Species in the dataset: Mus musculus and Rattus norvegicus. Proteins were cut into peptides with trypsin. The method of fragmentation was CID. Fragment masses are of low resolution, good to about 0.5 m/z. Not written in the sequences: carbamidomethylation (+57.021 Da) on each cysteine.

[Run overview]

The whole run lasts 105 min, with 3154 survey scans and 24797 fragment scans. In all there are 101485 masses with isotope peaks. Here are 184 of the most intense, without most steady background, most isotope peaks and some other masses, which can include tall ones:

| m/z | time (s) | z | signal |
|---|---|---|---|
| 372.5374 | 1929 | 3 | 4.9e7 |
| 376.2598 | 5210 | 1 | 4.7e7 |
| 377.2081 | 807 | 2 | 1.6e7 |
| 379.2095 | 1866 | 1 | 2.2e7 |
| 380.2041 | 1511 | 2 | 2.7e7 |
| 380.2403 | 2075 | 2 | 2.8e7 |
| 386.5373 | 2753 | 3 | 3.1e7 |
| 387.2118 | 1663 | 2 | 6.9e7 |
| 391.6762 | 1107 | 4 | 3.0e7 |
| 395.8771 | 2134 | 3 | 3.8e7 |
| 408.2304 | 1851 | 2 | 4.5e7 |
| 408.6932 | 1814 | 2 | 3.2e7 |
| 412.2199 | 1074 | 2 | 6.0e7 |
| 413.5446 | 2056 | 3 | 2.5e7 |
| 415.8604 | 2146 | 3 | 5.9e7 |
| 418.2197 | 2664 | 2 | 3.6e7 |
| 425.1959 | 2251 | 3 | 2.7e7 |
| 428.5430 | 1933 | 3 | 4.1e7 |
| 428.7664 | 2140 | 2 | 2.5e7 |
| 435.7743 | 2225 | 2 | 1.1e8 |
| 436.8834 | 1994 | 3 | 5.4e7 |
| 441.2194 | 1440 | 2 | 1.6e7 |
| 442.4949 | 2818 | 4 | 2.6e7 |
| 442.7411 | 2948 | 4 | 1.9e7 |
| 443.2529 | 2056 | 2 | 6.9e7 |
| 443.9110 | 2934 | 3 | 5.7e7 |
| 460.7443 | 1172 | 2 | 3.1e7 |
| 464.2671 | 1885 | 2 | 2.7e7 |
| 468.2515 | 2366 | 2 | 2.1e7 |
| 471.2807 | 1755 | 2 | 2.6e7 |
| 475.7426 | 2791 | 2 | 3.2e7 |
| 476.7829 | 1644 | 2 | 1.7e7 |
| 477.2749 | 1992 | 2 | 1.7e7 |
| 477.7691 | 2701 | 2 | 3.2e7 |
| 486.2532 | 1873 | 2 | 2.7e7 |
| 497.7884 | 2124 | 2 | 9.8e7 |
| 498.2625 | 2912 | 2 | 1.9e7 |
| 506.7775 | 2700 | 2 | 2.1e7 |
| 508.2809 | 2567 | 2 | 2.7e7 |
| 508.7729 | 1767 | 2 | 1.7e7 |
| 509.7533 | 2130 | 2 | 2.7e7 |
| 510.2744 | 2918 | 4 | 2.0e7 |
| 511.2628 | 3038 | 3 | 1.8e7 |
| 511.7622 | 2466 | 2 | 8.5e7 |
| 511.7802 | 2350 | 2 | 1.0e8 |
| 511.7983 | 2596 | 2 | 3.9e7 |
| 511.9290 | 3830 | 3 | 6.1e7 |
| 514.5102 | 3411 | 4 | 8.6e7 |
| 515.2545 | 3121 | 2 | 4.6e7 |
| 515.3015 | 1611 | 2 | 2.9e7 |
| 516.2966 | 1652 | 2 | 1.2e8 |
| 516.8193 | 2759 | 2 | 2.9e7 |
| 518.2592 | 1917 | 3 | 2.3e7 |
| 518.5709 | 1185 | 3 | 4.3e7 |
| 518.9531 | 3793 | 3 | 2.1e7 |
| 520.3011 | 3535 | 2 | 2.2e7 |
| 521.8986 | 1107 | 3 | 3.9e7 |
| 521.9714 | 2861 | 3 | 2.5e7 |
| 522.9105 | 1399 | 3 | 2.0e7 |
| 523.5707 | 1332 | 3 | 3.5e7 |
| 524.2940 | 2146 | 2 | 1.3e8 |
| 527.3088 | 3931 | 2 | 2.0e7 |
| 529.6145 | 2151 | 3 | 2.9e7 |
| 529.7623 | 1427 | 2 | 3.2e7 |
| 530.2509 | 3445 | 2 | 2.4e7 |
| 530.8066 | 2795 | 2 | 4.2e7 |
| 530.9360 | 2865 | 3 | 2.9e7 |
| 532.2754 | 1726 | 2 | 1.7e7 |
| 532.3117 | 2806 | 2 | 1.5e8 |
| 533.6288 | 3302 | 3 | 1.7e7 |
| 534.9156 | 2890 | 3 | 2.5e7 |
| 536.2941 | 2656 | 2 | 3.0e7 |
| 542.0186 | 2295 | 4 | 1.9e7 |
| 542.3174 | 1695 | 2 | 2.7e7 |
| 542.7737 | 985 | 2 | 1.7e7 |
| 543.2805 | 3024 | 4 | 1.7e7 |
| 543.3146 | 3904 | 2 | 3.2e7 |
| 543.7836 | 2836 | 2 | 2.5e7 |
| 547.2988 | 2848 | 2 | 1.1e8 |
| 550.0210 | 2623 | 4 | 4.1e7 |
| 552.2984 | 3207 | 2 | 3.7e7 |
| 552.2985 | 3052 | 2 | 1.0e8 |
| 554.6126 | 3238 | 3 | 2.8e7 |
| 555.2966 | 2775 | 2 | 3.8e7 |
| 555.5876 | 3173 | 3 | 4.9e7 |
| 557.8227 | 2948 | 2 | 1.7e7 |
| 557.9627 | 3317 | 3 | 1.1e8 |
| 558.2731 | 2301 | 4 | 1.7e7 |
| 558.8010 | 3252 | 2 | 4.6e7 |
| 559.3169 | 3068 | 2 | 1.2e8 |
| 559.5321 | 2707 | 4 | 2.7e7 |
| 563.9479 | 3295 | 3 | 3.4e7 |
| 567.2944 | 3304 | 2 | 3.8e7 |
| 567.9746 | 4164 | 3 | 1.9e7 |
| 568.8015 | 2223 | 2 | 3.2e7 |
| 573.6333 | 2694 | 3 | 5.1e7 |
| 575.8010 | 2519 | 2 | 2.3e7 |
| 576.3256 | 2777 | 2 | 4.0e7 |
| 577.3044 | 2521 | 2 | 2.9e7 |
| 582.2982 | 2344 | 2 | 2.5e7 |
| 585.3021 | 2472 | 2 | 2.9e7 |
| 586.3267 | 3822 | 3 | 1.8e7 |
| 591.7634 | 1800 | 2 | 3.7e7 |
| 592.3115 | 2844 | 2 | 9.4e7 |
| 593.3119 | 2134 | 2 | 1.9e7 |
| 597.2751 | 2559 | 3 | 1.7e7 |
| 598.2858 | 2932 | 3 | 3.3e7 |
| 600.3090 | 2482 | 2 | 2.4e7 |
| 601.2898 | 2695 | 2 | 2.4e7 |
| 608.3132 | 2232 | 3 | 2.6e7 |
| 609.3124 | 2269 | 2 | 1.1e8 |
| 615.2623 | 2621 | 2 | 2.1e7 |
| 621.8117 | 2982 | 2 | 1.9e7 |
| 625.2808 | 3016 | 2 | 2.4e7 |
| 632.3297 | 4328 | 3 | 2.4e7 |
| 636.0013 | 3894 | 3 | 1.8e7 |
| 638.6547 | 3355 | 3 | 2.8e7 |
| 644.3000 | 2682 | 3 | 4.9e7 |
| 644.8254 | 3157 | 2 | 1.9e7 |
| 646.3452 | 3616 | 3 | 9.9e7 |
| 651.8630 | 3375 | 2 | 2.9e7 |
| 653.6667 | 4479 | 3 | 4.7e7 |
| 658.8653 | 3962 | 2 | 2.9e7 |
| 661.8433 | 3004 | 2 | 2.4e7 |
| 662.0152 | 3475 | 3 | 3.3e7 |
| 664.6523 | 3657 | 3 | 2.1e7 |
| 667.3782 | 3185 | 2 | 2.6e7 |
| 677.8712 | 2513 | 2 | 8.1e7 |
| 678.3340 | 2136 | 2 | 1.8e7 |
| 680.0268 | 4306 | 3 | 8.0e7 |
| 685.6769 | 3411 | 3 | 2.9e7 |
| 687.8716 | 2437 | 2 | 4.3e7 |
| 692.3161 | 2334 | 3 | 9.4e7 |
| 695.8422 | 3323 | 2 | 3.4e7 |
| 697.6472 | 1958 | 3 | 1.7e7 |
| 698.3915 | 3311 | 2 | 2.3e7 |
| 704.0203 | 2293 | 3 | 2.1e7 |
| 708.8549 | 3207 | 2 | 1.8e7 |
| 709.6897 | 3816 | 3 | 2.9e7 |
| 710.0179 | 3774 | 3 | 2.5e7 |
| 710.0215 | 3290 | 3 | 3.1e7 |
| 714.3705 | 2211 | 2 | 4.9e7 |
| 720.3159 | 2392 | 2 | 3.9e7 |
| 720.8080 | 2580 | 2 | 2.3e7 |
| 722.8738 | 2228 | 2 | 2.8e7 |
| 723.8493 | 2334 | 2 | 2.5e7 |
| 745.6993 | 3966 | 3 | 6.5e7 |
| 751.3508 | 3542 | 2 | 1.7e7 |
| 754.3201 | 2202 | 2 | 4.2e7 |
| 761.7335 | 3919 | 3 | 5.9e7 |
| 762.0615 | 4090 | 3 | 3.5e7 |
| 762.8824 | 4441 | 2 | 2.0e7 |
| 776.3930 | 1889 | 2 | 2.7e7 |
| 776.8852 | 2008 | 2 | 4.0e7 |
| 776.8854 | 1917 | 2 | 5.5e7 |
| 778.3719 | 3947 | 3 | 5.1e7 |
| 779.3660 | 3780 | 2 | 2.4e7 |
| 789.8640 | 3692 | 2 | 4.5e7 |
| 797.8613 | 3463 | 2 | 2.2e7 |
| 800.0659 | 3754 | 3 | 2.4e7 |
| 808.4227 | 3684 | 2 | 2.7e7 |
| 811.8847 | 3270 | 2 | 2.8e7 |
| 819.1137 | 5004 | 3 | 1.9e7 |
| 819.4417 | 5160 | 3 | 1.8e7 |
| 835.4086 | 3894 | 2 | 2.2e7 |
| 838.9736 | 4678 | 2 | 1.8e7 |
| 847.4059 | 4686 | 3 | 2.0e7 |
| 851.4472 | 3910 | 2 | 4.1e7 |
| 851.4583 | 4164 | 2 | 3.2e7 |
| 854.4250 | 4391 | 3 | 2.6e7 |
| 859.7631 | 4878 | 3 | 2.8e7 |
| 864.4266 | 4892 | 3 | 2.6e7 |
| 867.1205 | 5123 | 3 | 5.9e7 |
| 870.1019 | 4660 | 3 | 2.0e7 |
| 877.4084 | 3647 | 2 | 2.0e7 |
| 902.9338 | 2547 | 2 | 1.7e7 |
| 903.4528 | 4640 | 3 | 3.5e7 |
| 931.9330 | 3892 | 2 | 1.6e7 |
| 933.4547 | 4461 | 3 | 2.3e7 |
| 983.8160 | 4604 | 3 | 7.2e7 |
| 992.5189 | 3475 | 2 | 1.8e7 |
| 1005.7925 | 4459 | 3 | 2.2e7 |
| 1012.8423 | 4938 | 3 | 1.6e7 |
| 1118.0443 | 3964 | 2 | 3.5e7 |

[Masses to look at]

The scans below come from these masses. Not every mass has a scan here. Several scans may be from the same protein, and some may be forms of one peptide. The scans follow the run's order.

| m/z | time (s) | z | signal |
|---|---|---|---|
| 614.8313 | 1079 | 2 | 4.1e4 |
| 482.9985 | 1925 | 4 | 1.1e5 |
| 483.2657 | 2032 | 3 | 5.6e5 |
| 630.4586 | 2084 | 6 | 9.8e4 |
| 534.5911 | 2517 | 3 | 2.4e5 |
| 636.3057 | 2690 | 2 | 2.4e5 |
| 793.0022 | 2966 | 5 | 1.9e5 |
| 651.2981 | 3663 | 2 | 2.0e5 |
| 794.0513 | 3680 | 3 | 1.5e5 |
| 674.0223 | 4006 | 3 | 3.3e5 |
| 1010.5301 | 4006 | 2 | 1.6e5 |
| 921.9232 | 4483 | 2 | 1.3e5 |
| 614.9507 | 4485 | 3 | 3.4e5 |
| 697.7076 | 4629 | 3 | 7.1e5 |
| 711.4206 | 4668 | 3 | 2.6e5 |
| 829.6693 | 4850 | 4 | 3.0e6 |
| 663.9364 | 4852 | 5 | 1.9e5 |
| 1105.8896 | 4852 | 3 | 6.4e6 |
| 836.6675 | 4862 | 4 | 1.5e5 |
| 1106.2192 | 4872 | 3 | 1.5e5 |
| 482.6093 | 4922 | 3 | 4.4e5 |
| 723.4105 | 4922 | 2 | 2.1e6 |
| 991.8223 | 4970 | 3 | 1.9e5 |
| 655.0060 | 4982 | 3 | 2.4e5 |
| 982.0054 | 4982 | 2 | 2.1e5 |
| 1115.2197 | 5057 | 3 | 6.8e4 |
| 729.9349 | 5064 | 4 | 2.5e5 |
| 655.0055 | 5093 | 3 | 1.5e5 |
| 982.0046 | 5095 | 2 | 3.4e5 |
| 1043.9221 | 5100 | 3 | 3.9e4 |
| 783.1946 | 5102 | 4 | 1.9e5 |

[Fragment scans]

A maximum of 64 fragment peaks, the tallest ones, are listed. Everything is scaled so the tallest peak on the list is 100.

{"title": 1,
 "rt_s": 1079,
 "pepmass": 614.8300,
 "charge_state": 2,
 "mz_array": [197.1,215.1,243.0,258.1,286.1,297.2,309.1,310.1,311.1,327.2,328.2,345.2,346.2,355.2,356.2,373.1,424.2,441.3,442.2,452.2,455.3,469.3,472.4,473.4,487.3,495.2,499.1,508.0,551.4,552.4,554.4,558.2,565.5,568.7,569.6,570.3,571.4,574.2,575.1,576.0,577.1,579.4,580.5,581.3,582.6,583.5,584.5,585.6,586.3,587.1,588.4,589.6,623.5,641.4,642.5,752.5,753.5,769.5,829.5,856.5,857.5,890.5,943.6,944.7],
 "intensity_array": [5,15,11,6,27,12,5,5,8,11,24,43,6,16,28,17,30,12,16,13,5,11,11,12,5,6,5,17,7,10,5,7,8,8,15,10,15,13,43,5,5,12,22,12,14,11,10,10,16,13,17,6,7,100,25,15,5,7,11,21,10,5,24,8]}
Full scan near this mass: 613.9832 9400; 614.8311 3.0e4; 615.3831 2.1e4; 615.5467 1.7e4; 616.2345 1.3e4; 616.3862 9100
Ranked matches:
1. (+27.99)-SVASSQPAKPTK [0.60]
2. S(+27.99)VASSQPAKPTK [0.25]
The site of the modification is ambiguous.
Source protein: Tight junction protein 1 (Tjp1, P39447)
Ions assigned, assuming the first: y6+ (641.4) | y3+ (345.2) | b3+ (286.1) | y6+ isotope (642.5) | y9+ (943.6) | y3-NH3+ (328.2) | y8+ (856.5) | b4+ (373.1) | y10++ (508.0) | b6+ (588.4) | b4-H2O+ (355.2) | b5-H2O+ (442.2) | y7-NH3+ (752.5) | b2+ (215.1) | y4+ (473.4) | y9++ (472.4) | y3-H2O+ (327.2) | y8+ isotope (857.5) | b6-H2O+ (570.3) | y9+ isotope (944.7) | y6-H2O+ (623.5) | y7+ (769.5) | a3+ (258.1) | y4-H2O+ (455.3) | b2-H2O+ (197.1) | y7-NH3+ isotope (753.5)

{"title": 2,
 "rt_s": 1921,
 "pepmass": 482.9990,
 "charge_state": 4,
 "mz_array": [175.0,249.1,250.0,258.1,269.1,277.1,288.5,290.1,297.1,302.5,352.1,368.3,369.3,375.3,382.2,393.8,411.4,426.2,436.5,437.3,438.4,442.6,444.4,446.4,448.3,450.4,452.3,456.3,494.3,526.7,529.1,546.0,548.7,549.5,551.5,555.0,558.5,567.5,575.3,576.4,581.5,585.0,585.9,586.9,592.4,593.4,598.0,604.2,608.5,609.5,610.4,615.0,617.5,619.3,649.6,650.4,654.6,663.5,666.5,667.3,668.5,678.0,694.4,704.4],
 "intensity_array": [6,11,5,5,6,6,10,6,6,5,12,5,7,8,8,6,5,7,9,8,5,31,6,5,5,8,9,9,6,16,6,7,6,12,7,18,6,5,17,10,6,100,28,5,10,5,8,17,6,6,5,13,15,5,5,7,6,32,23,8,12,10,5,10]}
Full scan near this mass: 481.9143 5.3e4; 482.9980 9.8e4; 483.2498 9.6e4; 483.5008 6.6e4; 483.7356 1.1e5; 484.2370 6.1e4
Ranked matches:
1. HVDDHPPKAVEEVTVEK [0.99]
Source protein: Tight junction protein 1 (Tjp1, P39447)
Ions assigned: y12++ (663.5) | y12+++ (442.6) | y5+ (575.3) | b5+ (604.2) | y11++ (615.0) | b3+ (352.1) | y6+ (704.4) | b12++ (678.0) | y3+ (375.3)

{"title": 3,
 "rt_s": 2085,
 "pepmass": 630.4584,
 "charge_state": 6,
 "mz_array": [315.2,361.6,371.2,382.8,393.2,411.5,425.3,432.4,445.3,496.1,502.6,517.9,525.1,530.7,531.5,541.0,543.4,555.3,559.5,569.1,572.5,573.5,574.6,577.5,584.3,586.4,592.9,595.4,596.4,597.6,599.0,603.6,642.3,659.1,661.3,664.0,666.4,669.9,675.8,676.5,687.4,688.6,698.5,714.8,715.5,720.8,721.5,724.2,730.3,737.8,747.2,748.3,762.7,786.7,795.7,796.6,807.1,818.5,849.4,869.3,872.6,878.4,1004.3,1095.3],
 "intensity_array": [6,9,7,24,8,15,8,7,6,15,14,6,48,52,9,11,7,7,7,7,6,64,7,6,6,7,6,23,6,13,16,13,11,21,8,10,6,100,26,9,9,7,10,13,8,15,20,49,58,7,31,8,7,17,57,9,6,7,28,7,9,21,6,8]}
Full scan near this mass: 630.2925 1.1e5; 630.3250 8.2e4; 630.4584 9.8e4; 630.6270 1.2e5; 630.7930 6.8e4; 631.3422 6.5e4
Ranked matches:
1. SSEPVREDSSGM(+15.99)HHENQTYPPYSPQAQPQAIHR via the M+1 peak [0.60]
2. SSEPVREDSSGM(+15.99)HHEN(+0.98)QTYPPYSPQAQPQAIHR [0.15]
3. SSEPVREDSSGM(+15.99)HHENQ(+0.98)TYPPYSPQAQPQAIHR [0.05]
Source protein: Tight junction protein 1 (Tjp1, P39447), if the peptide is right
Ions assigned, assuming the first: y10++ (573.5) | b19+++ (730.3) | y14++ (795.7) | y9++ (525.1) | y13++ (747.2) | y7+ (849.4) | b18+++ (675.8) | b23+++ (878.4) | y6+ (721.5) | y4+ (496.1) | b17+++ (642.3) | y12++ (698.5) | b7++ (393.2) | y3+ or y7++ (425.3) | y17+++ (661.3)

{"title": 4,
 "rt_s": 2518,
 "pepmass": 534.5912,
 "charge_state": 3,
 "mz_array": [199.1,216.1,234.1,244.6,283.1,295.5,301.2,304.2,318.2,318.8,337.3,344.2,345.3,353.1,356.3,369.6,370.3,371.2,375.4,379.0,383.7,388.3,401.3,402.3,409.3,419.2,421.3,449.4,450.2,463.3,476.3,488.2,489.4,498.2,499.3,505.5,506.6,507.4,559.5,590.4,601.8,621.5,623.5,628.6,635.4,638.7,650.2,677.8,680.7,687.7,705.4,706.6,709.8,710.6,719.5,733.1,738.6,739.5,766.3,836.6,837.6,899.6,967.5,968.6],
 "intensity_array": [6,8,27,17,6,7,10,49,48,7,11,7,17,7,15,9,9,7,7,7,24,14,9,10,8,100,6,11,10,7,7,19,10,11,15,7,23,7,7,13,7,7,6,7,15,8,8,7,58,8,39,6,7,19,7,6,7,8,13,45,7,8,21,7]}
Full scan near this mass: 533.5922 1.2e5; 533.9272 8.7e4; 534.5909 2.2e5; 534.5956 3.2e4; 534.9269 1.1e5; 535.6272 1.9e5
Ranked matches:
1. HVHNFMMDTQLTK [0.99]
Source protein: Small conductance calcium-activated potassium channel protein 2 (Kcnn2, P58390) (or a close relative)
Ions assigned: b5++ (318.2) | y7+ (836.6) | y6+ (705.4) | b6++ (383.7) | b8++ (506.6) | y8+ (967.5) | b4+ (488.2) | b3-H2O+ (356.3) | b5+ (635.4) | b6+ (766.3) | y5+ (590.4) | b7++ (449.4) | y4+ (489.4) | b11++ (677.8) | b10++ (621.5) | y8+ isotope (968.6) | y7+ isotope (837.6) | y6+ isotope (706.6) | y12++ (733.1)

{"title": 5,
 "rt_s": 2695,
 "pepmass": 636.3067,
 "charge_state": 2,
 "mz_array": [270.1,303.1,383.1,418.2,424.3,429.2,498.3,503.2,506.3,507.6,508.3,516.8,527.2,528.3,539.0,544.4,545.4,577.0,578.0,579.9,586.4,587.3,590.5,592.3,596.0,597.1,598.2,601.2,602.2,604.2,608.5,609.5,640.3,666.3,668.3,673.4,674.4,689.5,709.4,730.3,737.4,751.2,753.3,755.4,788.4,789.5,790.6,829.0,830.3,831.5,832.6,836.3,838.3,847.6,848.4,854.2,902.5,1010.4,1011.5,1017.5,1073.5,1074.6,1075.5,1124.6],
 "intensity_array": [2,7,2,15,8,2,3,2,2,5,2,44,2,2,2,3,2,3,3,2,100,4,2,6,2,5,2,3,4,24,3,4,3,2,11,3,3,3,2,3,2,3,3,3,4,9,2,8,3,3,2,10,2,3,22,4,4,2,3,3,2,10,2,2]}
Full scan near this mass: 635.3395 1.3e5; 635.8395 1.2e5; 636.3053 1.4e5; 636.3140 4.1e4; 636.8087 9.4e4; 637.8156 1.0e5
Ranked matches:
1. (-17.03)-QQPSPFSVDQR [0.99]
Source protein: Neuroligin-1 (Nlgn1, Q99K10)
Ions assigned: y9++ (516.8) | y5+ (604.2) | y7+ (848.4) | y3+ (418.2) | b6+ (668.3) | b8-H2O+ (836.3) | b4+ (424.3) | y2+ (303.1) | b7+ (755.4) | y7-H2O+ (830.3) | b7-H2O+ (737.4) | b5-H2O+ (503.2)

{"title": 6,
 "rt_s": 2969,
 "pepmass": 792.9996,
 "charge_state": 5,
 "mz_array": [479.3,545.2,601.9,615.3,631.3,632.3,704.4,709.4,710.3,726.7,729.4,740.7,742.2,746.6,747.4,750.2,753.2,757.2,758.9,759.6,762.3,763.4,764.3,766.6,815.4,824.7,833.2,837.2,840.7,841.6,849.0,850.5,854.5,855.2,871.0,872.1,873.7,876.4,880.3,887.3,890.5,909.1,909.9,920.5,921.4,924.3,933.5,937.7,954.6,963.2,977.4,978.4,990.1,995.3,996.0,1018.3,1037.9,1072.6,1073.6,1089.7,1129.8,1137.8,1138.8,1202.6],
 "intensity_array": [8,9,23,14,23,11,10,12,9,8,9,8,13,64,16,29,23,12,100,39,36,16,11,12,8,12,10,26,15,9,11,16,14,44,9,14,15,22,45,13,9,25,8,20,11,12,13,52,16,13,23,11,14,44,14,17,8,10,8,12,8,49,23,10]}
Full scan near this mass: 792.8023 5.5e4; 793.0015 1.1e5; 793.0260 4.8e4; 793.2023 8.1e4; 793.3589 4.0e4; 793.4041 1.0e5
Ranked matches:
1. DVNDTASFKPPEVASKPPGASLAGPKPVPQ(+0.98)SQFSEHDK [0.20]
2. DVNDTASFKPPEVASKPPGASLAGPKPVPQSQFSEHDK via the M+1 peak [0.15]
3. DVN(+0.98)DTASFKPPEVASKPPGASLAGPKPVPQSQFSEHDK [0.10]
Source protein: Tight junction protein 1 (Tjp1, P39447), if the peptide is right
Ions assigned, assuming the first: y22++ (1137.8) | y29+++ (995.3) | y6+ (762.3) | y8+ (977.4) | y6+ isotope (763.4) | y5+ (615.3) | y21++ (1089.7) | y7+ (890.5) | b5+ (545.2) | y30+++ (1037.9) | y21+++ (726.7)

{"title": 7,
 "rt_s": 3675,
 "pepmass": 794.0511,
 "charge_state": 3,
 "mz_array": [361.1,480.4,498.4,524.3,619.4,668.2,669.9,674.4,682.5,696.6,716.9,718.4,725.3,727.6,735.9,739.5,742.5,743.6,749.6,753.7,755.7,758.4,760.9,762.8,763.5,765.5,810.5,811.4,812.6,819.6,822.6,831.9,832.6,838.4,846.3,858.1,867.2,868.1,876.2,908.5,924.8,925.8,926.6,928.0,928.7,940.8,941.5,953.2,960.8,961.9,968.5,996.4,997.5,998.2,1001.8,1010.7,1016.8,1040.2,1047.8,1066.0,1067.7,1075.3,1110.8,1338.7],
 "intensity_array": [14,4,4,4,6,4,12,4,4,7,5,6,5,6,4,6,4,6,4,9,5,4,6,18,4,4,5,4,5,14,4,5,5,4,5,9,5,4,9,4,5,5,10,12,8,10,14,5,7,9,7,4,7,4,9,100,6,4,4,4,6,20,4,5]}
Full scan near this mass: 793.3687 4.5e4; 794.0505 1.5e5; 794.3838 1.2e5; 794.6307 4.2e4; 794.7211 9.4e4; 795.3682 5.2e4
Ranked matches:
1. CAEPATLLADTPVNDGAWHSVR [0.99]
Source protein: Neurexin-1 (Nrxn1, Q9CS84)
Ions assigned: y19++ or b19++ (1010.7) | y20++ (1075.3) | y14++ (762.8) | b3+ or y3+ (361.1) | y15++ (819.6) | y12++ (669.9) | y17++ (926.6) | y16++ (876.2) | y18++ (961.9) | y11++ (619.4) | y7+ (812.6) | y12+ (1338.7) | b7-H2O+ (725.3) | y4+ (498.4) | b8-H2O+ (838.4)

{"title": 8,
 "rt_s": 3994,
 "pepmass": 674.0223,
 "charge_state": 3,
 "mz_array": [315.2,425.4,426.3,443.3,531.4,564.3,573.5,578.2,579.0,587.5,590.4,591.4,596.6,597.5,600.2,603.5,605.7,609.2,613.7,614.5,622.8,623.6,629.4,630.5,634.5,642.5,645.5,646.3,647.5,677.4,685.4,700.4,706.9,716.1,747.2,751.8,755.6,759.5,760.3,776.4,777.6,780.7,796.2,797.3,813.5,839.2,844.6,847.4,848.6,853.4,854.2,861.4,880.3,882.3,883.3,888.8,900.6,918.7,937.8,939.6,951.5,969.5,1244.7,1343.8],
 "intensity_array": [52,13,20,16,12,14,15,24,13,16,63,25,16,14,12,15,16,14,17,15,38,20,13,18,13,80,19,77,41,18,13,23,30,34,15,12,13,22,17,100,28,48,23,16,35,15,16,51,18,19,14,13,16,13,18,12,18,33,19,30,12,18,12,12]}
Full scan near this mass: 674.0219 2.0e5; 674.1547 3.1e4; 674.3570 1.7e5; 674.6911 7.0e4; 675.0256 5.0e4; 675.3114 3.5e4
Ranked matches:
1. AIAQSGTALSSWAVSFQPAK [0.99]
Source protein: Neuroligin-1 (Nlgn1, Q99K10)
Ions assigned: y7+ (776.4) | y5+ (590.4) | y3+ (315.2) | y8+ (847.4) | b16-H2O++ (780.7) | b13++ (622.8) | b9+ (813.5) | b15++ (716.1) | y18++ (918.7) | b15-H2O++ (706.9) | y7+ isotope (777.6) | y5+ isotope (591.4) | b8+ (700.4) | y4-NH3+ (426.3) | b19++ (937.8) | b17++ (853.4) | y6+ (677.4) | b10+ (900.6) | y8+ isotope (848.6) | b11-H2O+ (969.5) | y17++ (883.3) | b12++ (587.5) | y4+ (443.3) | b17-H2O++ (844.6) | y14++ (747.2) | b7+ (629.4) | b14+ (1343.8) | b13+ (1244.7)

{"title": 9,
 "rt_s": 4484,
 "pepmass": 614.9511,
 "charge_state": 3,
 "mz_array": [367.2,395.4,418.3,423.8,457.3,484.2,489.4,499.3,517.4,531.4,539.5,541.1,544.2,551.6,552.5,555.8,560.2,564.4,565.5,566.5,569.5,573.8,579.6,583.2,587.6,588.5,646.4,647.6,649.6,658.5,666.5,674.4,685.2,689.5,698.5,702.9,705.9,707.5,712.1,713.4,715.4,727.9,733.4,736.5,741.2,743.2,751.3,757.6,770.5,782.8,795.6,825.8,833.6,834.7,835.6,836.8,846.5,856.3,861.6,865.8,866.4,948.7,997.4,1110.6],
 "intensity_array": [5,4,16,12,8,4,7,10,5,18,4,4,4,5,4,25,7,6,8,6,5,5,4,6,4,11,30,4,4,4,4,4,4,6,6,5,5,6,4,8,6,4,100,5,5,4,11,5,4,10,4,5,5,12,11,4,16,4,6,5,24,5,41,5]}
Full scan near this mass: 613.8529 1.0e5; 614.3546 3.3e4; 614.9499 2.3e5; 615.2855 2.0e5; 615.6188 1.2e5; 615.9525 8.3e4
Ranked matches:
1. TQNIMYDMISDLNER [0.99]
Source protein: Small conductance calcium-activated potassium channel protein 2 (Kcnn2, P58390)
Ions assigned: y6+ (733.4) | b8+ (997.4) | y5+ (646.4) | b9++ (555.8) | b7+ (866.4) | y4+ (531.4) | y3+ (418.3) | y7+ (846.5) | y7++ (423.8) | b14++ (834.7) | b6+ (751.3) | b5+ (588.5) | b8++ (499.3) | b12++ (713.4) | b4+ (457.3) | y8++ (489.4) | y6-H2O+ (715.4) | b9+ (1110.6)

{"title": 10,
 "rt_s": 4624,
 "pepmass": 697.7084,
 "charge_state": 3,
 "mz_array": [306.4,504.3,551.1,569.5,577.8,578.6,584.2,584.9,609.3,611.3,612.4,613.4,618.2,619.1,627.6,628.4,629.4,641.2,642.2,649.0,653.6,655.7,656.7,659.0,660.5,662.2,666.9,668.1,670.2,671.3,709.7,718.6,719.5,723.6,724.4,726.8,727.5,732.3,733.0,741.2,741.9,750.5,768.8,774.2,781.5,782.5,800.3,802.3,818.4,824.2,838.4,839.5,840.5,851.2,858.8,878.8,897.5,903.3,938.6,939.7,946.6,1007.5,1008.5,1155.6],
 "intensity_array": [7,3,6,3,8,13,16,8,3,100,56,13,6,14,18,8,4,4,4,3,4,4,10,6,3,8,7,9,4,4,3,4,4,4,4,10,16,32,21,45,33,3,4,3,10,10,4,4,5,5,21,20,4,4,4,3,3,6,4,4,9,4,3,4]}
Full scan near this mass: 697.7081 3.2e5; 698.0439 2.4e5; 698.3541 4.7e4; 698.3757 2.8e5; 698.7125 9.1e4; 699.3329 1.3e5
Ranked matches:
1. RDMTVFSGLFVGGLPPELR [0.90]
Source protein: Neurexin-1 (Nrxn1, Q9CS84)
Ions assigned: y5+ (611.3) | b14++ (741.2) | b6-H2O+ or b14-H2O++ (732.3) | y8+ (838.4) | b11++ (627.6) | y12-H2O++ or b11-NH3++ (619.1) | y7+ (781.5) | b10++ (577.8) | y6+ (724.4) | b9+ (1007.5) | b6+ (750.5) | b9+ isotope (1008.5)

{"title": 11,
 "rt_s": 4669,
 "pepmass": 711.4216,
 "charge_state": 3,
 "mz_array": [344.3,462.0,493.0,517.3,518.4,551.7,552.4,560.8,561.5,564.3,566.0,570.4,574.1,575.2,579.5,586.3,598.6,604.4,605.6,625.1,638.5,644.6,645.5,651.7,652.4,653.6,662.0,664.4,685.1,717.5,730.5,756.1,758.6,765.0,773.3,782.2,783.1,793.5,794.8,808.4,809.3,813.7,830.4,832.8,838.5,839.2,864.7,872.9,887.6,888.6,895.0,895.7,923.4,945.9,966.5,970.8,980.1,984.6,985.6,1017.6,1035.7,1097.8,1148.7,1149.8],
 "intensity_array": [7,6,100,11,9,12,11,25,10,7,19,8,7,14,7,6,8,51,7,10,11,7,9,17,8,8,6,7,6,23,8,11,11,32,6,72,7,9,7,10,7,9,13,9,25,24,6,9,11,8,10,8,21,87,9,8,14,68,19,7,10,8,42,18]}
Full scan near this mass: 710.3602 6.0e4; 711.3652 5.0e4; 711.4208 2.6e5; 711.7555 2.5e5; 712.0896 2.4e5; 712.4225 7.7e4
Ranked matches:
1. LETLIGSIHALPGLISQTIR [0.99]
Source protein: Small conductance calcium-activated potassium channel protein 2 (Kcnn2, P58390)
Ions assigned: y9++ (493.0) | y18++ (945.9) | y15++ (782.2) | y9+ (984.6) | y5+ (604.4) | b11+ (1148.7) | b15++ (765.0) | y16++ (838.5) | y6+ (717.5) | b18++ (923.4) | b11-H2O++ (566.0) | y9+ isotope (985.6) | b11+ isotope (1149.8) | b11++ (575.2) | y7+ (830.4) | y4+ (517.3) | b5-H2O+ (552.4) | y8+ (887.6) | b15-H2O++ (756.1) | b10+ (1035.7) | y17++ (895.0) | b19-H2O++ (970.8) | y10+ (1097.8) | y12++ (653.6) | b5+ (570.4) | y8+ isotope (888.6) | b10-H2O+ (1017.6) | b3+ (344.3) | y12-H2O++ (644.6) | y5-H2O+ (586.3)

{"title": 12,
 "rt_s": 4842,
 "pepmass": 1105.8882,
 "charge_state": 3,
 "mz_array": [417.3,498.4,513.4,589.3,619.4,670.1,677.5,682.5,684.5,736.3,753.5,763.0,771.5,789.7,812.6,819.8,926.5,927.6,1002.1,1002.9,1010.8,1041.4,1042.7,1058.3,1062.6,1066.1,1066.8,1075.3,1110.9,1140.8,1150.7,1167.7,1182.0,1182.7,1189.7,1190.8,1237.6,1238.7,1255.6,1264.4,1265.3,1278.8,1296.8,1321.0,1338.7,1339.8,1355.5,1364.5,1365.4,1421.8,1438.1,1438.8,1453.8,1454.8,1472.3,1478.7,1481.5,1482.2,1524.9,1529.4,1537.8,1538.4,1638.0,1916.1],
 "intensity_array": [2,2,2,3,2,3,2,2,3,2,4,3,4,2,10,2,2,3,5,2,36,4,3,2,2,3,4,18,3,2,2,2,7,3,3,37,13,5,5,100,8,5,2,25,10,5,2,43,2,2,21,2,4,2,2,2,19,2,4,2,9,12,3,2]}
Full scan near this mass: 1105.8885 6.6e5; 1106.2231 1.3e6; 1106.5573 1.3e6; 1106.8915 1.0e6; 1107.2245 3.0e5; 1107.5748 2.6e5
Compared with scan 7, the neutral mass is about 935.51 Da heavier. Shared peaks include scan 7's y4+, y7+, y12+, y12++, y14++, y15++ and y20++.
Ranked matches:
1. LQLSFSIFCAEPATLLADTPVNDGAWHSVR [0.99]
Source protein: Neurexin-1 (Nrxn1, Q9CS84)
Ions assigned: y23++ (1264.4) | y25++ (1364.5) | y22++ (1190.8) | y19++ (1010.8) | y24++ (1321.0) | y26++ (1438.1) | y27++ (1481.5) | y20++ (1075.3) | y11+ (1237.6) | y12+ (1338.7) | y7+ (812.6) | y28++ (1537.8) | y12+ isotope (1339.8) | y11+ isotope (1238.7) | b11-H2O+ (1278.8) | y14+ (1524.9) | y13+ (1453.8) | y9+ (1041.4) | b7-H2O+ (771.5) | y20-H2O++ (1066.1) | y15+ (1638.0) | y21++ (1110.9) | y5+ (684.5) | y12++ (670.1) | b5+ (589.3) | y14++ (763.0) | y8+ (927.6) | b11+ (1296.8) | y27-H2O++ (1472.3) | b10-NH3+ (1150.7) | y4+ (498.4) | y15++ (819.8) | b10+ (1167.7) | y13+ isotope (1454.8)

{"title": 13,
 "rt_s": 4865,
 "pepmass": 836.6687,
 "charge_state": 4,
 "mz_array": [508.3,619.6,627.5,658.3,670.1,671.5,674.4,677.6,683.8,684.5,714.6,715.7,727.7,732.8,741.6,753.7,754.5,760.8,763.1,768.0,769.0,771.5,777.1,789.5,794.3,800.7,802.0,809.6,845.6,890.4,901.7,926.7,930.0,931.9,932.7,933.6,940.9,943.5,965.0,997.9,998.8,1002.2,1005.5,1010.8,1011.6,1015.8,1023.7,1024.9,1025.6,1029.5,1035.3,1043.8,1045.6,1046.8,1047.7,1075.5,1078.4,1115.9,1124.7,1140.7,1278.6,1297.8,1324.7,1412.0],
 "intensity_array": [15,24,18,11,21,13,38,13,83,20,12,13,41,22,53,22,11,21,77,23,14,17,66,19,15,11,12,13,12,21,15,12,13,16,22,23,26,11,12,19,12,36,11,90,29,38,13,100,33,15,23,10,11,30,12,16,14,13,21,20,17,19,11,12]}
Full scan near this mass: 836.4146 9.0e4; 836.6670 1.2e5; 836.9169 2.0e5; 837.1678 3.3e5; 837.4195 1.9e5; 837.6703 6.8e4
Ranked matches: unknown

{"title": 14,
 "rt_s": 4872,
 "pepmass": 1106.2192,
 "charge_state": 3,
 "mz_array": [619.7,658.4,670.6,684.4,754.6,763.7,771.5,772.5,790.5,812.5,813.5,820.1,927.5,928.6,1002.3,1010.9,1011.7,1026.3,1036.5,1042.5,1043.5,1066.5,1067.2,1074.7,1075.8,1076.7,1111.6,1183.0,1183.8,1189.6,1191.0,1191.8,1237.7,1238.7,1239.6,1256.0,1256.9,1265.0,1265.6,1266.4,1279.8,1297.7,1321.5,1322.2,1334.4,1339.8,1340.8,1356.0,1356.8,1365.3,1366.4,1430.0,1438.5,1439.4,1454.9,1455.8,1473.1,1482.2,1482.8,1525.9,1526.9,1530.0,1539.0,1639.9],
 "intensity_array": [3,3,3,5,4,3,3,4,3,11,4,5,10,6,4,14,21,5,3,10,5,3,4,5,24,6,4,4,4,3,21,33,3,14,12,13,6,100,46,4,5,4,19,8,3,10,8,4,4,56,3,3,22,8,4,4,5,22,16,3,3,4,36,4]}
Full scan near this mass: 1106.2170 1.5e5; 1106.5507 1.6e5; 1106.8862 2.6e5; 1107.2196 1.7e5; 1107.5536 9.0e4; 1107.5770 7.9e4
Compared with scan 12, the neutral mass is about 0.99 Da heavier. Shared peaks include scan 12's y5+, y7+, y8+, y15++, y19++, y22++ and y26++.
Ranked matches:
1. LQLSFSIFCAEPATLLADTPVN(+0.98)DGAWHSVR [0.95]
Source protein: Neurexin-1 (Nrxn1, Q9CS84)
Ions assigned: y23++ (1265.0) | y20++ (1075.8) | y26++ (1438.5) | y27++ (1482.2) | y22++ (1191.0) | y24++ (1321.5) | y11+ (1238.7) | y19++ (1010.9) | y11+ isotope (1239.6) | y7+ (812.5) | y9+ (1042.5) | y12+ (1339.8) | y8+ (927.5) | y12+ isotope (1340.8) | y8+ isotope (928.6) | y9+ isotope (1043.5) | y15++ (820.1) | y5+ (684.4) | b7-NH3+ (772.5) | y7+ isotope (813.5) | y13+ (1454.9) | y14+ isotope (1526.9) | y14+ (1525.9) | b6-H2O+ (658.4) | b7-H2O+ (771.5)

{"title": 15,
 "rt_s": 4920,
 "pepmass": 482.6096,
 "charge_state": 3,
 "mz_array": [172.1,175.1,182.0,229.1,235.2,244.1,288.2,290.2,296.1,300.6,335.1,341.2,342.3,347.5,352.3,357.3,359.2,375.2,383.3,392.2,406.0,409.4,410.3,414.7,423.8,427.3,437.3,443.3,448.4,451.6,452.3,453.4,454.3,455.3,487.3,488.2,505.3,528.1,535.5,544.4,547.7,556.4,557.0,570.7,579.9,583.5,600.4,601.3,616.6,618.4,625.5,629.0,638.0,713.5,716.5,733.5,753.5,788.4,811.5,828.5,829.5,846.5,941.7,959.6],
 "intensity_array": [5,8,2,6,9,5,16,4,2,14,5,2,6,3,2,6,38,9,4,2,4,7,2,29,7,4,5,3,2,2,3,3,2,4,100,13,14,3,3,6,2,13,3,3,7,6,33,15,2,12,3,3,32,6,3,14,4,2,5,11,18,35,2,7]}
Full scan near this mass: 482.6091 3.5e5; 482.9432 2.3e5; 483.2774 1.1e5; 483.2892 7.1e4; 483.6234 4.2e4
Ranked matches:
1. GNYGLLDLIQALR [0.99]
Source protein: Neuroligin-1 (Nlgn1, Q99K10)
Ions assigned: y4+ (487.3) | y3+ (359.2) | b8+ (846.5) | y5+ (600.4) | y11++ (638.0) | y7++ or b8-H2O++ (414.7) | y2+ (288.2) | y5+ isotope (601.3) | b7+ (733.5) | b6-H2O++ or y5++ (300.6) | b5+ (505.3) | y10++ (556.4) | b6+ (618.4) | y7+ (828.5) | b4-NH3+ (375.2) | y1+ (175.1) | b11++ (579.9) | b9+ (959.6) | b8++ (423.8) | y6++ (357.3) | y6+ (713.5) | b10++ (544.4) | y3-NH3+ (342.3) | b3+ (335.1) | b2+ (172.1) | y9++ (528.1) | b4+ (392.2) | y8+ (941.7)

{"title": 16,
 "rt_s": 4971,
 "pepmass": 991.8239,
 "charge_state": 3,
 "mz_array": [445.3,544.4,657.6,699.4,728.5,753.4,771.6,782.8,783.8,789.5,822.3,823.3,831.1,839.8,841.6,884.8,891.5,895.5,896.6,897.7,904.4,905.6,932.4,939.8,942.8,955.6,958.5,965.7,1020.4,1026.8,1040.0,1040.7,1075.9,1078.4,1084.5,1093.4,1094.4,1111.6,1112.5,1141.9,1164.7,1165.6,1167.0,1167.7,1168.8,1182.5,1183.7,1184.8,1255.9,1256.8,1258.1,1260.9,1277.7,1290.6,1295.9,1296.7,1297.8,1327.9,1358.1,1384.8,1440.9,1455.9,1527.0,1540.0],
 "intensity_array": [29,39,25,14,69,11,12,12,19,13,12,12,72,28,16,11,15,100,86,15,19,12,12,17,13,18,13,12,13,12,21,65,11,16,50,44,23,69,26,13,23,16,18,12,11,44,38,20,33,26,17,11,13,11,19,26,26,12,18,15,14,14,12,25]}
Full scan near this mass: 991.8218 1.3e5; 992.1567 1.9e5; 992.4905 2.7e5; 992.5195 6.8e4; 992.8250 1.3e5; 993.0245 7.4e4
Relative to scan 12, the neutral mass is about 342.19 Da lighter. Recurring here: scan 12's b10+ and b11+. Shifted by that mass, divided by the ion's charge: scan 12's y9+ to 699.4 (y6+ here), y11+ to 895.5 (y8+ here), y13+ to 1111.6 (y10+ here), y14+ to 1182.5 (y11+ here), y20++ to 904.4 (y17++ here).
Ranked matches:
1. LQLSFSIFCAEPATLLADTPVNDGAWH [0.90]
Source protein: Neurexin-1 (Nrxn1, Q9CS84)
Ions assigned: y8+ (895.5) | y10+ (1111.6) | y20++ (1093.4) | y11+ (1182.5) | y11+ isotope (1183.7) | y16++ or b15++ (839.8) | b11+ isotope (1297.8) | b11+ (1296.7) | y10+ isotope (1112.5) | b19++ (1040.0) | y17++ (904.4) | b14++ (783.8) | y18++ (939.8) | y6+ (699.4) | y12-H2O+ (1277.7) | b7+ (789.5) | b17++ (932.4) | b10+ (1167.7)

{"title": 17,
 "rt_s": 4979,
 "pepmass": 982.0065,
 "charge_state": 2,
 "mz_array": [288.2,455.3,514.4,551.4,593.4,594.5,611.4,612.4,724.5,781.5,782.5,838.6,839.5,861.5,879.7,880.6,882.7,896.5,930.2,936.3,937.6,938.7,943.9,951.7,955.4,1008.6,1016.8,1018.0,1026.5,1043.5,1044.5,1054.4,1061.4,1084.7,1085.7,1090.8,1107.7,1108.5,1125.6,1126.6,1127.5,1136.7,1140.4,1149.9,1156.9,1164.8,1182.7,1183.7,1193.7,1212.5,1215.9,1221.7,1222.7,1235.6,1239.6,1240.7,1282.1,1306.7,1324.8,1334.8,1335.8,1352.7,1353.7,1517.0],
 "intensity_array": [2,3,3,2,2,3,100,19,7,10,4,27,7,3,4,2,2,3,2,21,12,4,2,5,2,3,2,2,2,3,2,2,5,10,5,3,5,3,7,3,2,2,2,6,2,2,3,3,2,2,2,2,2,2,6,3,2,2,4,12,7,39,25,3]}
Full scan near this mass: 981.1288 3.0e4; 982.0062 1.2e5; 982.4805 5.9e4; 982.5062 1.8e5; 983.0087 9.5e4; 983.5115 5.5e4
Ranked matches:
1. (+27.99)-DMTVFSGLFVGGLPPELR [0.45]
2. DMTVFS(+27.99)GLFVGGLPPELR [0.35]
3. DMT(+27.99)VFSGLFVGGLPPELR [0.05]
The site of the modification is ambiguous.
Source protein: Neurexin-1 (Nrxn1, Q9CS84)
Ions assigned, assuming the first: y5+ (611.4) | b13+ (1352.7) | y8+ (838.6) | b13+ isotope (1353.7) | y5+ isotope (612.4) | y9+ (937.6) | b13-H2O+ (1334.8) | y7+ (781.5) | y10+ (1084.7) | y8+ isotope (839.5) | y6+ (724.5) | b10+ (1125.6) | b13-H2O+ isotope (1335.8) | b12+ (1239.6) | b10-H2O+ (1107.7) | y10+ isotope (1085.7) | y7+ isotope (782.5) | y9+ isotope (938.7) | b11+ (1182.7) | b11+ isotope (1183.7) | b10+ isotope (1126.6) | b12+ isotope (1240.7) | b8-H2O+ (861.5) | b9-H2O+ (1008.6) | b10-H2O+ isotope (1108.5) | y4+ (514.4) | y5-H2O+ (593.4) | y2+ (288.2)

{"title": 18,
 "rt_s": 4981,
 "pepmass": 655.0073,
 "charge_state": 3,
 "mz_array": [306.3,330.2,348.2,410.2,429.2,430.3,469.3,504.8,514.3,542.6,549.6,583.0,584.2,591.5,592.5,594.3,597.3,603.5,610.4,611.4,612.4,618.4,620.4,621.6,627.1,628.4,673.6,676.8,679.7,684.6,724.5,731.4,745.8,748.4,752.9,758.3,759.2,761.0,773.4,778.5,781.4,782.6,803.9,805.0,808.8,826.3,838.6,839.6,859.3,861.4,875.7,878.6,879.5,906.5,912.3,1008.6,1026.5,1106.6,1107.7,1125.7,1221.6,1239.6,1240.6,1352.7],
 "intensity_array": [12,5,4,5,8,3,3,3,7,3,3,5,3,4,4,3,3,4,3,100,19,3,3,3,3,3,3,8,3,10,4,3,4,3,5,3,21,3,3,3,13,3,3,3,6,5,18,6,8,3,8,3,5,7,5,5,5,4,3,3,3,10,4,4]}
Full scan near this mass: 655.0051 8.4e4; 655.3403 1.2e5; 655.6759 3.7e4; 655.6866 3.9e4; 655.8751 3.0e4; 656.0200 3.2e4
Against scan 10, the neutral mass is about 128.10 Da lighter. Recurring here: scan 10's y5+, y6+ and y7+. Shifted by that mass: scan 10's b9+ to 879.5 (b8+ here).
Ranked matches:
1. DMTVFS(+27.99)GLFVGGLPPELR [0.85]
Source protein: Neurexin-1 (Nrxn1, Q9CS84)
Ions assigned: y5+ (611.4) | y14++ (759.2) | y5+ isotope (612.4) | y8+ or b16++ (838.6) | y7+ (781.4) | y5++ (306.3) | b12+ (1239.6) | b4-H2O+ (429.2) | b3-H2O+ (330.2) | b8+ (879.5) | b9+ (1026.5) | y6+ (724.5) | b12+ isotope (1240.6) | b13+ (1352.7) | b3+ (348.2) | b12-H2O+ (1221.6) | y7+ isotope (782.6) | b10+ (1125.7) | b12++ (620.4) | b4-H2O+ isotope (430.3) | b8-H2O+ (861.4) | y9++ (469.3)

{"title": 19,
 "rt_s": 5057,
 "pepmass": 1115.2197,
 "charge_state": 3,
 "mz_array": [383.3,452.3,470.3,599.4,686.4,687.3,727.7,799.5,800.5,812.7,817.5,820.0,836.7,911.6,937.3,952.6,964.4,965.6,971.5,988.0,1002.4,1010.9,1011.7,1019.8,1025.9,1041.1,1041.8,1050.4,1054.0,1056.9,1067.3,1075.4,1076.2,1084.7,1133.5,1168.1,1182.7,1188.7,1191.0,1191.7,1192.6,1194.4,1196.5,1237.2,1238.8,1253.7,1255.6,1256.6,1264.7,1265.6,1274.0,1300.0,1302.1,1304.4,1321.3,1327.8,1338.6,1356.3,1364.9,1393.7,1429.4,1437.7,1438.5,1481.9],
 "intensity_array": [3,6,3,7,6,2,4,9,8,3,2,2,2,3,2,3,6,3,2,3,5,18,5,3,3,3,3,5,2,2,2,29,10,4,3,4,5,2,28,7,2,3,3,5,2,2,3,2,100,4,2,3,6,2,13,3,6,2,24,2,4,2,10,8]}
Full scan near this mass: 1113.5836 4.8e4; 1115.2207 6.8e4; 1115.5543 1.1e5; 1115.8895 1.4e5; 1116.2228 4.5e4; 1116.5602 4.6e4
Ranked matches:
1. (+27.99)-LQLSFSIFCAEPATLLADTPVNDGAWHSVR [0.35]
Source protein: Neurexin-1 (Nrxn1, Q9CS84), if the peptide is right
Ions assigned: y20++ (1075.4) | y22++ (1191.0) | y19++ (1010.9) | b7-H2O+ (799.5) | b5-H2O+ (599.4) | y12+ (1338.6) | b6-H2O+ (686.4) | b8+ (964.4) | b4-H2O+ (452.3) | b4+ (470.3) | b8+ isotope (965.6) | b3+ (383.3) | y26++ (1437.7) | b19++ (1054.0) | b7+ (817.5)

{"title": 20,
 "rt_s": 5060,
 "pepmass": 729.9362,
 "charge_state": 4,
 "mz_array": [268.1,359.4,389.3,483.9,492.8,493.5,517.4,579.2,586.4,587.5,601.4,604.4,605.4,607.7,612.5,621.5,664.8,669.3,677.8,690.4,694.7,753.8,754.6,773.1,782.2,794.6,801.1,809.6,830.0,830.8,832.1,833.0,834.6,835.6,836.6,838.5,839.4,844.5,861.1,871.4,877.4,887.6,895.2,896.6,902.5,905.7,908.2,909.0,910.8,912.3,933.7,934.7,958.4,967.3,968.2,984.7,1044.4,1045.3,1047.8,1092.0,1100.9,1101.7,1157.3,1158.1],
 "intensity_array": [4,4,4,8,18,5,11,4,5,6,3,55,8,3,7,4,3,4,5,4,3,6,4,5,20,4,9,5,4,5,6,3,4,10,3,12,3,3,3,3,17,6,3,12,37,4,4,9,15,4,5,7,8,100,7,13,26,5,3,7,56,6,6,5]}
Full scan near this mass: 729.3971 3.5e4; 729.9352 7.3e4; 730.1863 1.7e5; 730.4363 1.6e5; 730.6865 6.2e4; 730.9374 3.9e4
Relative to scan 11, this peptide measures about 784.47 Da heavier. The peaks in common include that scan's y4+, y5+, y8+, y9+, y9++, y15++, y16++ and y17++. Moved by the same mass, divided by the ion's charge: scan 11's b11++ to 967.3 (b18++ here), b15++ to 1157.3 (b22++ here).
Ranked matches:
1. IVTLETKLETLIGSIHALPGLISQTIR [0.99]
Source protein: Small conductance calcium-activated potassium channel protein 2 (Kcnn2, P58390)
Ions assigned: b18++ (967.3) | b21++ (1100.9) | y5+ (604.4) | y25+++ (902.5) | b20++ (1044.4) | y15++ (782.2) | y9++ (492.8) | b25+++ (877.4) | b17++ (910.8) | y9+ (984.7) | y16++ (838.5) | y25-H2O+++ or y25-NH3+++ (896.6) | y4+ (517.4) | b23+++ (801.1) | y5+ isotope (605.4) | b22++ (1157.3) | y8+ (887.6) | y5-H2O+ (586.4) | y3+ (389.3) | y17++ (895.2)

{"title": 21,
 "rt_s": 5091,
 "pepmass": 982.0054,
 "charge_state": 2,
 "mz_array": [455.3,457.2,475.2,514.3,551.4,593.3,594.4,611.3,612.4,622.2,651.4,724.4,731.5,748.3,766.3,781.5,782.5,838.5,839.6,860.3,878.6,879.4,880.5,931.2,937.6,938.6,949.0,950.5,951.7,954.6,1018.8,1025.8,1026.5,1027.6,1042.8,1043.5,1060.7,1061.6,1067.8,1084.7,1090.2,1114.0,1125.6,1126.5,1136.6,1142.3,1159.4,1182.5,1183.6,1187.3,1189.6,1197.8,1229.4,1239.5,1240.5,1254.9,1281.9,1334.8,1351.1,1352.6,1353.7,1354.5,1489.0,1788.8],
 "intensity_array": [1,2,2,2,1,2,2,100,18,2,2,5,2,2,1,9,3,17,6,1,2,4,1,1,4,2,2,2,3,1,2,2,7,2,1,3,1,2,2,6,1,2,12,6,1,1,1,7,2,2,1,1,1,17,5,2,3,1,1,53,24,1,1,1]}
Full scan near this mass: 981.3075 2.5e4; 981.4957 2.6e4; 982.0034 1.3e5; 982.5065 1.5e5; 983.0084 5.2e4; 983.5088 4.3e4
The same neutral mass as scan 18, at another charge, but 2 min later. A modification may sit on another residue here, which would move the fragments between the two sites. The peaks in common include scan 18's b8+, b9+, b10+, b12+, b13+, y5+, y6+ and y7+.
Ranked matches:
1. (+27.99)-DMTVFSGLFVGGLPPELR [0.90]
Source protein: Neurexin-1 (Nrxn1, Q9CS84)
Ions assigned: y5+ (611.3) | b13+ (1352.6) | b13+ isotope (1353.7) | y5+ isotope (612.4) | b12+ (1239.5) | y8+ (838.5) | b10+ (1125.6) | y7+ (781.5) | b11+ (1182.5) | b9+ (1026.5) | y10+ (1084.7) | y8+ isotope (839.6) | b10+ isotope (1126.5) | y6+ (724.4) | b12+ isotope (1240.5) | y9+ (937.6) | b8+ (879.4) | y7+ isotope (782.5) | b9+ isotope (1027.6) | y5-H2O+ (593.3) | y9+ isotope (938.6) | b4-H2O+ (457.2) | b7-H2O+ (748.3) | b11+ isotope (1183.6) | b8+ isotope (880.5)

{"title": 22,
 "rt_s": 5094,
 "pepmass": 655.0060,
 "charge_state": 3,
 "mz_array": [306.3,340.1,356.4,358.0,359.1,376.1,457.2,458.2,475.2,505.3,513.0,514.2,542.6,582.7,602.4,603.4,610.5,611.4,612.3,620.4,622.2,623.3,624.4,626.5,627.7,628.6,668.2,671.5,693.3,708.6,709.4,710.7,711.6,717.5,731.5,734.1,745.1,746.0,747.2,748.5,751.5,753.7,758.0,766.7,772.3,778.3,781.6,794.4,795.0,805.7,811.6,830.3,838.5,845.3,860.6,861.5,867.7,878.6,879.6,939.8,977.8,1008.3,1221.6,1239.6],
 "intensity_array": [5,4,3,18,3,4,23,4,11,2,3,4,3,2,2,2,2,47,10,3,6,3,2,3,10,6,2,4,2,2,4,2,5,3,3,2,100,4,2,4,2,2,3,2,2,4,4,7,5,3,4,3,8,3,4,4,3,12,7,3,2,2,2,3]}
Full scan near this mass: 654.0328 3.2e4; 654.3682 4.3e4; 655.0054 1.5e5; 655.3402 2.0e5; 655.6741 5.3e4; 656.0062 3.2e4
Same neutral mass as scan 21, at another charge and at about the same time. The peaks in common include that scan's b12+, y5+, y7+ and y8+.
Ranked matches:
1. (+27.99)-DMTVFSGLFVGGLPPELR [0.80]
2. DMT(+27.99)VFSGLFVGGLPPELR [0.05]
The site of the modification is ambiguous.
Source protein: Neurexin-1 (Nrxn1, Q9CS84)
Ions assigned, assuming the first: y14++ (745.1) | y5+ (611.4) | b4-H2O+ (457.2) | b3-H2O+ (358.0) | b4+ (475.2) | y5+ isotope (612.3) | y12++ (627.7) | y8+ (838.5) | b5+ (622.2) | b3+ (376.1) | y13++ (671.5) | b4-H2O+ isotope (458.2) | y7+ (781.6) | b6+ (709.4) | b12+ (1239.6) | b12++ (620.4) | b3-H2O+ isotope (359.1) | b5+ isotope (623.3) | b12-H2O+ (1221.6)

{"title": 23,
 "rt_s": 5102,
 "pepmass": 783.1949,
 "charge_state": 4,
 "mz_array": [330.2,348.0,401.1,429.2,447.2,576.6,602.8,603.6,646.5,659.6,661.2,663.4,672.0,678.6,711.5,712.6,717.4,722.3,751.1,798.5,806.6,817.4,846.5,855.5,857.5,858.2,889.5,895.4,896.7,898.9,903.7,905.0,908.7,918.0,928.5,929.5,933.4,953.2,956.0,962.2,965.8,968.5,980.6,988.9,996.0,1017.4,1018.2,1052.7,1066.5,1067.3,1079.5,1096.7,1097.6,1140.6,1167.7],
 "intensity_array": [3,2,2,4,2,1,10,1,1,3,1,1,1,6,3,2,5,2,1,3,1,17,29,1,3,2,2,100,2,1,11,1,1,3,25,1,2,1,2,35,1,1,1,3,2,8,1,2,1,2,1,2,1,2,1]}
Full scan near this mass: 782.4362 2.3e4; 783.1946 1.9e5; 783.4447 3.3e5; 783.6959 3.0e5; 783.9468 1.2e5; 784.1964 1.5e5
Ranked matches:
1. DMTVFSGLFVGGLPPELRAAALKLTLASVR [0.99]
Source protein: Neurexin-1 (Nrxn1, Q9CS84)
Ions assigned: y26+++ (895.4) | y28+++ (962.2) | y27+++ (928.5) | y24+++ (817.4) | y17++ (903.7) | y17+++ (602.8) | y20++ (1017.4) | y20+++ (678.6) | b4-H2O+ (429.2) | y19++ (988.9) | y19+++ (659.6) | b3-H2O+ (330.2) | y22++ (1140.6)

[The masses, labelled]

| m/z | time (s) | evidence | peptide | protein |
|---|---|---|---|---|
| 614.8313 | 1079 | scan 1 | (+27.99)-SVASSQPAKPTK (site uncertain) | Tjp1 |
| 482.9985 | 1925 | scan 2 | HVDDHPPKAVEEVTVEK | Tjp1 |
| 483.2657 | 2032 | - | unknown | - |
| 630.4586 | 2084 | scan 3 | SSEPVREDSSGM(+15.99)HHENQTYPPYSPQAQPQAIHR via the M+1 peak (uncertain) | Tjp1, if the peptide is right |
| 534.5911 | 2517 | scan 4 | HVHNFMMDTQLTK | Kcnn2 (or a close relative) |
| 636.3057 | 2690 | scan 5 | (-17.03)-QQPSPFSVDQR | Nlgn1 |
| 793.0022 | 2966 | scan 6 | DVNDTASFKPPEVASKPPGASLAGPKPVPQ(+0.98)SQFSEHDK (only a guess) | Tjp1, if the peptide is right |
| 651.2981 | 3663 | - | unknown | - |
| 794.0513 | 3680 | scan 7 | CAEPATLLADTPVNDGAWHSVR | Nrxn1 |
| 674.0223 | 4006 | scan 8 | AIAQSGTALSSWAVSFQPAK | Nlgn1 |
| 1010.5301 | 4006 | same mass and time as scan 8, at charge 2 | AIAQSGTALSSWAVSFQPAK | Nlgn1 |
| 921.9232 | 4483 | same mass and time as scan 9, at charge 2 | TQNIMYDMISDLNER | Kcnn2 |
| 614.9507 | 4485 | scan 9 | TQNIMYDMISDLNER | Kcnn2 |
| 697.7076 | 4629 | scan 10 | RDMTVFSGLFVGGLPPELR | Nrxn1 |
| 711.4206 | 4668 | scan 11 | LETLIGSIHALPGLISQTIR | Kcnn2 |
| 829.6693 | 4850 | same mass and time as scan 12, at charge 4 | LQLSFSIFCAEPATLLADTPVNDGAWHSVR | Nrxn1 |
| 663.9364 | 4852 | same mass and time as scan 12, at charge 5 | LQLSFSIFCAEPATLLADTPVNDGAWHSVR | Nrxn1 |
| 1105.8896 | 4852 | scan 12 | LQLSFSIFCAEPATLLADTPVNDGAWHSVR | Nrxn1 |
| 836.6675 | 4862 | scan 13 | unknown | - |
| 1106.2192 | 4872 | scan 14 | LQLSFSIFCAEPATLLADTPVN(+0.98)DGAWHSVR | Nrxn1 |
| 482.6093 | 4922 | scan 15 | GNYGLLDLIQALR | Nlgn1 |
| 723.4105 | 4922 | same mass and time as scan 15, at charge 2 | GNYGLLDLIQALR | Nlgn1 |
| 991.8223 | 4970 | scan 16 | LQLSFSIFCAEPATLLADTPVNDGAWH | Nrxn1 |
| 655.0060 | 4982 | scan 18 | DMTVFS(+27.99)GLFVGGLPPELR | Nrxn1 |
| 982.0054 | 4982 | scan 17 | (+27.99)-DMTVFSGLFVGGLPPELR (site uncertain) | Nrxn1 |
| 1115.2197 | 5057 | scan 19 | (+27.99)-LQLSFSIFCAEPATLLADTPVNDGAWHSVR (only a guess) | Nrxn1, if the peptide is right |
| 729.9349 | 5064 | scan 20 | IVTLETKLETLIGSIHALPGLISQTIR | Kcnn2 |
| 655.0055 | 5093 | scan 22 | (+27.99)-DMTVFSGLFVGGLPPELR (site uncertain) | Nrxn1 |
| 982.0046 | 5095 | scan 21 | (+27.99)-DMTVFSGLFVGGLPPELR | Nrxn1 |
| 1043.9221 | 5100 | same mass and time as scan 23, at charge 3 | DMTVFSGLFVGGLPPELRAAALKLTLASVR | Nrxn1 |
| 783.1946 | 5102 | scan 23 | DMTVFSGLFVGGLPPELRAAALKLTLASVR | Nrxn1 |

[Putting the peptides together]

- Scans 1 and 2: 2 peptides of Tight junction protein 1 (Tjp1, P39447). These scans cover residues 175-186 and 358-374 of its 1745 residues. Scans 3 and 6 may belong here too.
- Scans 4, 9, 11 and 20: 4 peptides of Small conductance calcium-activated potassium channel protein 2 (Kcnn2, P58390). These scans cover residues 665-677, 745-759 and 767-793 of its 839 residues. 1 of the peptides could also come from a close relative.
- Scans 5, 8 and 15: 3 peptides of Neuroligin-1 (Nlgn1, Q99K10). These scans cover residues 247-259, 312-331 and 680-690 of its 843 residues.
- Scans 7, 10, 12, 14, 16, 17, 18, 21, 22 and 23: 6 peptides of Neurexin-1 (Nrxn1, Q9CS84). These scans cover residues 89-118 and 145-175 of its 1514 residues. Scan 19 may belong here too.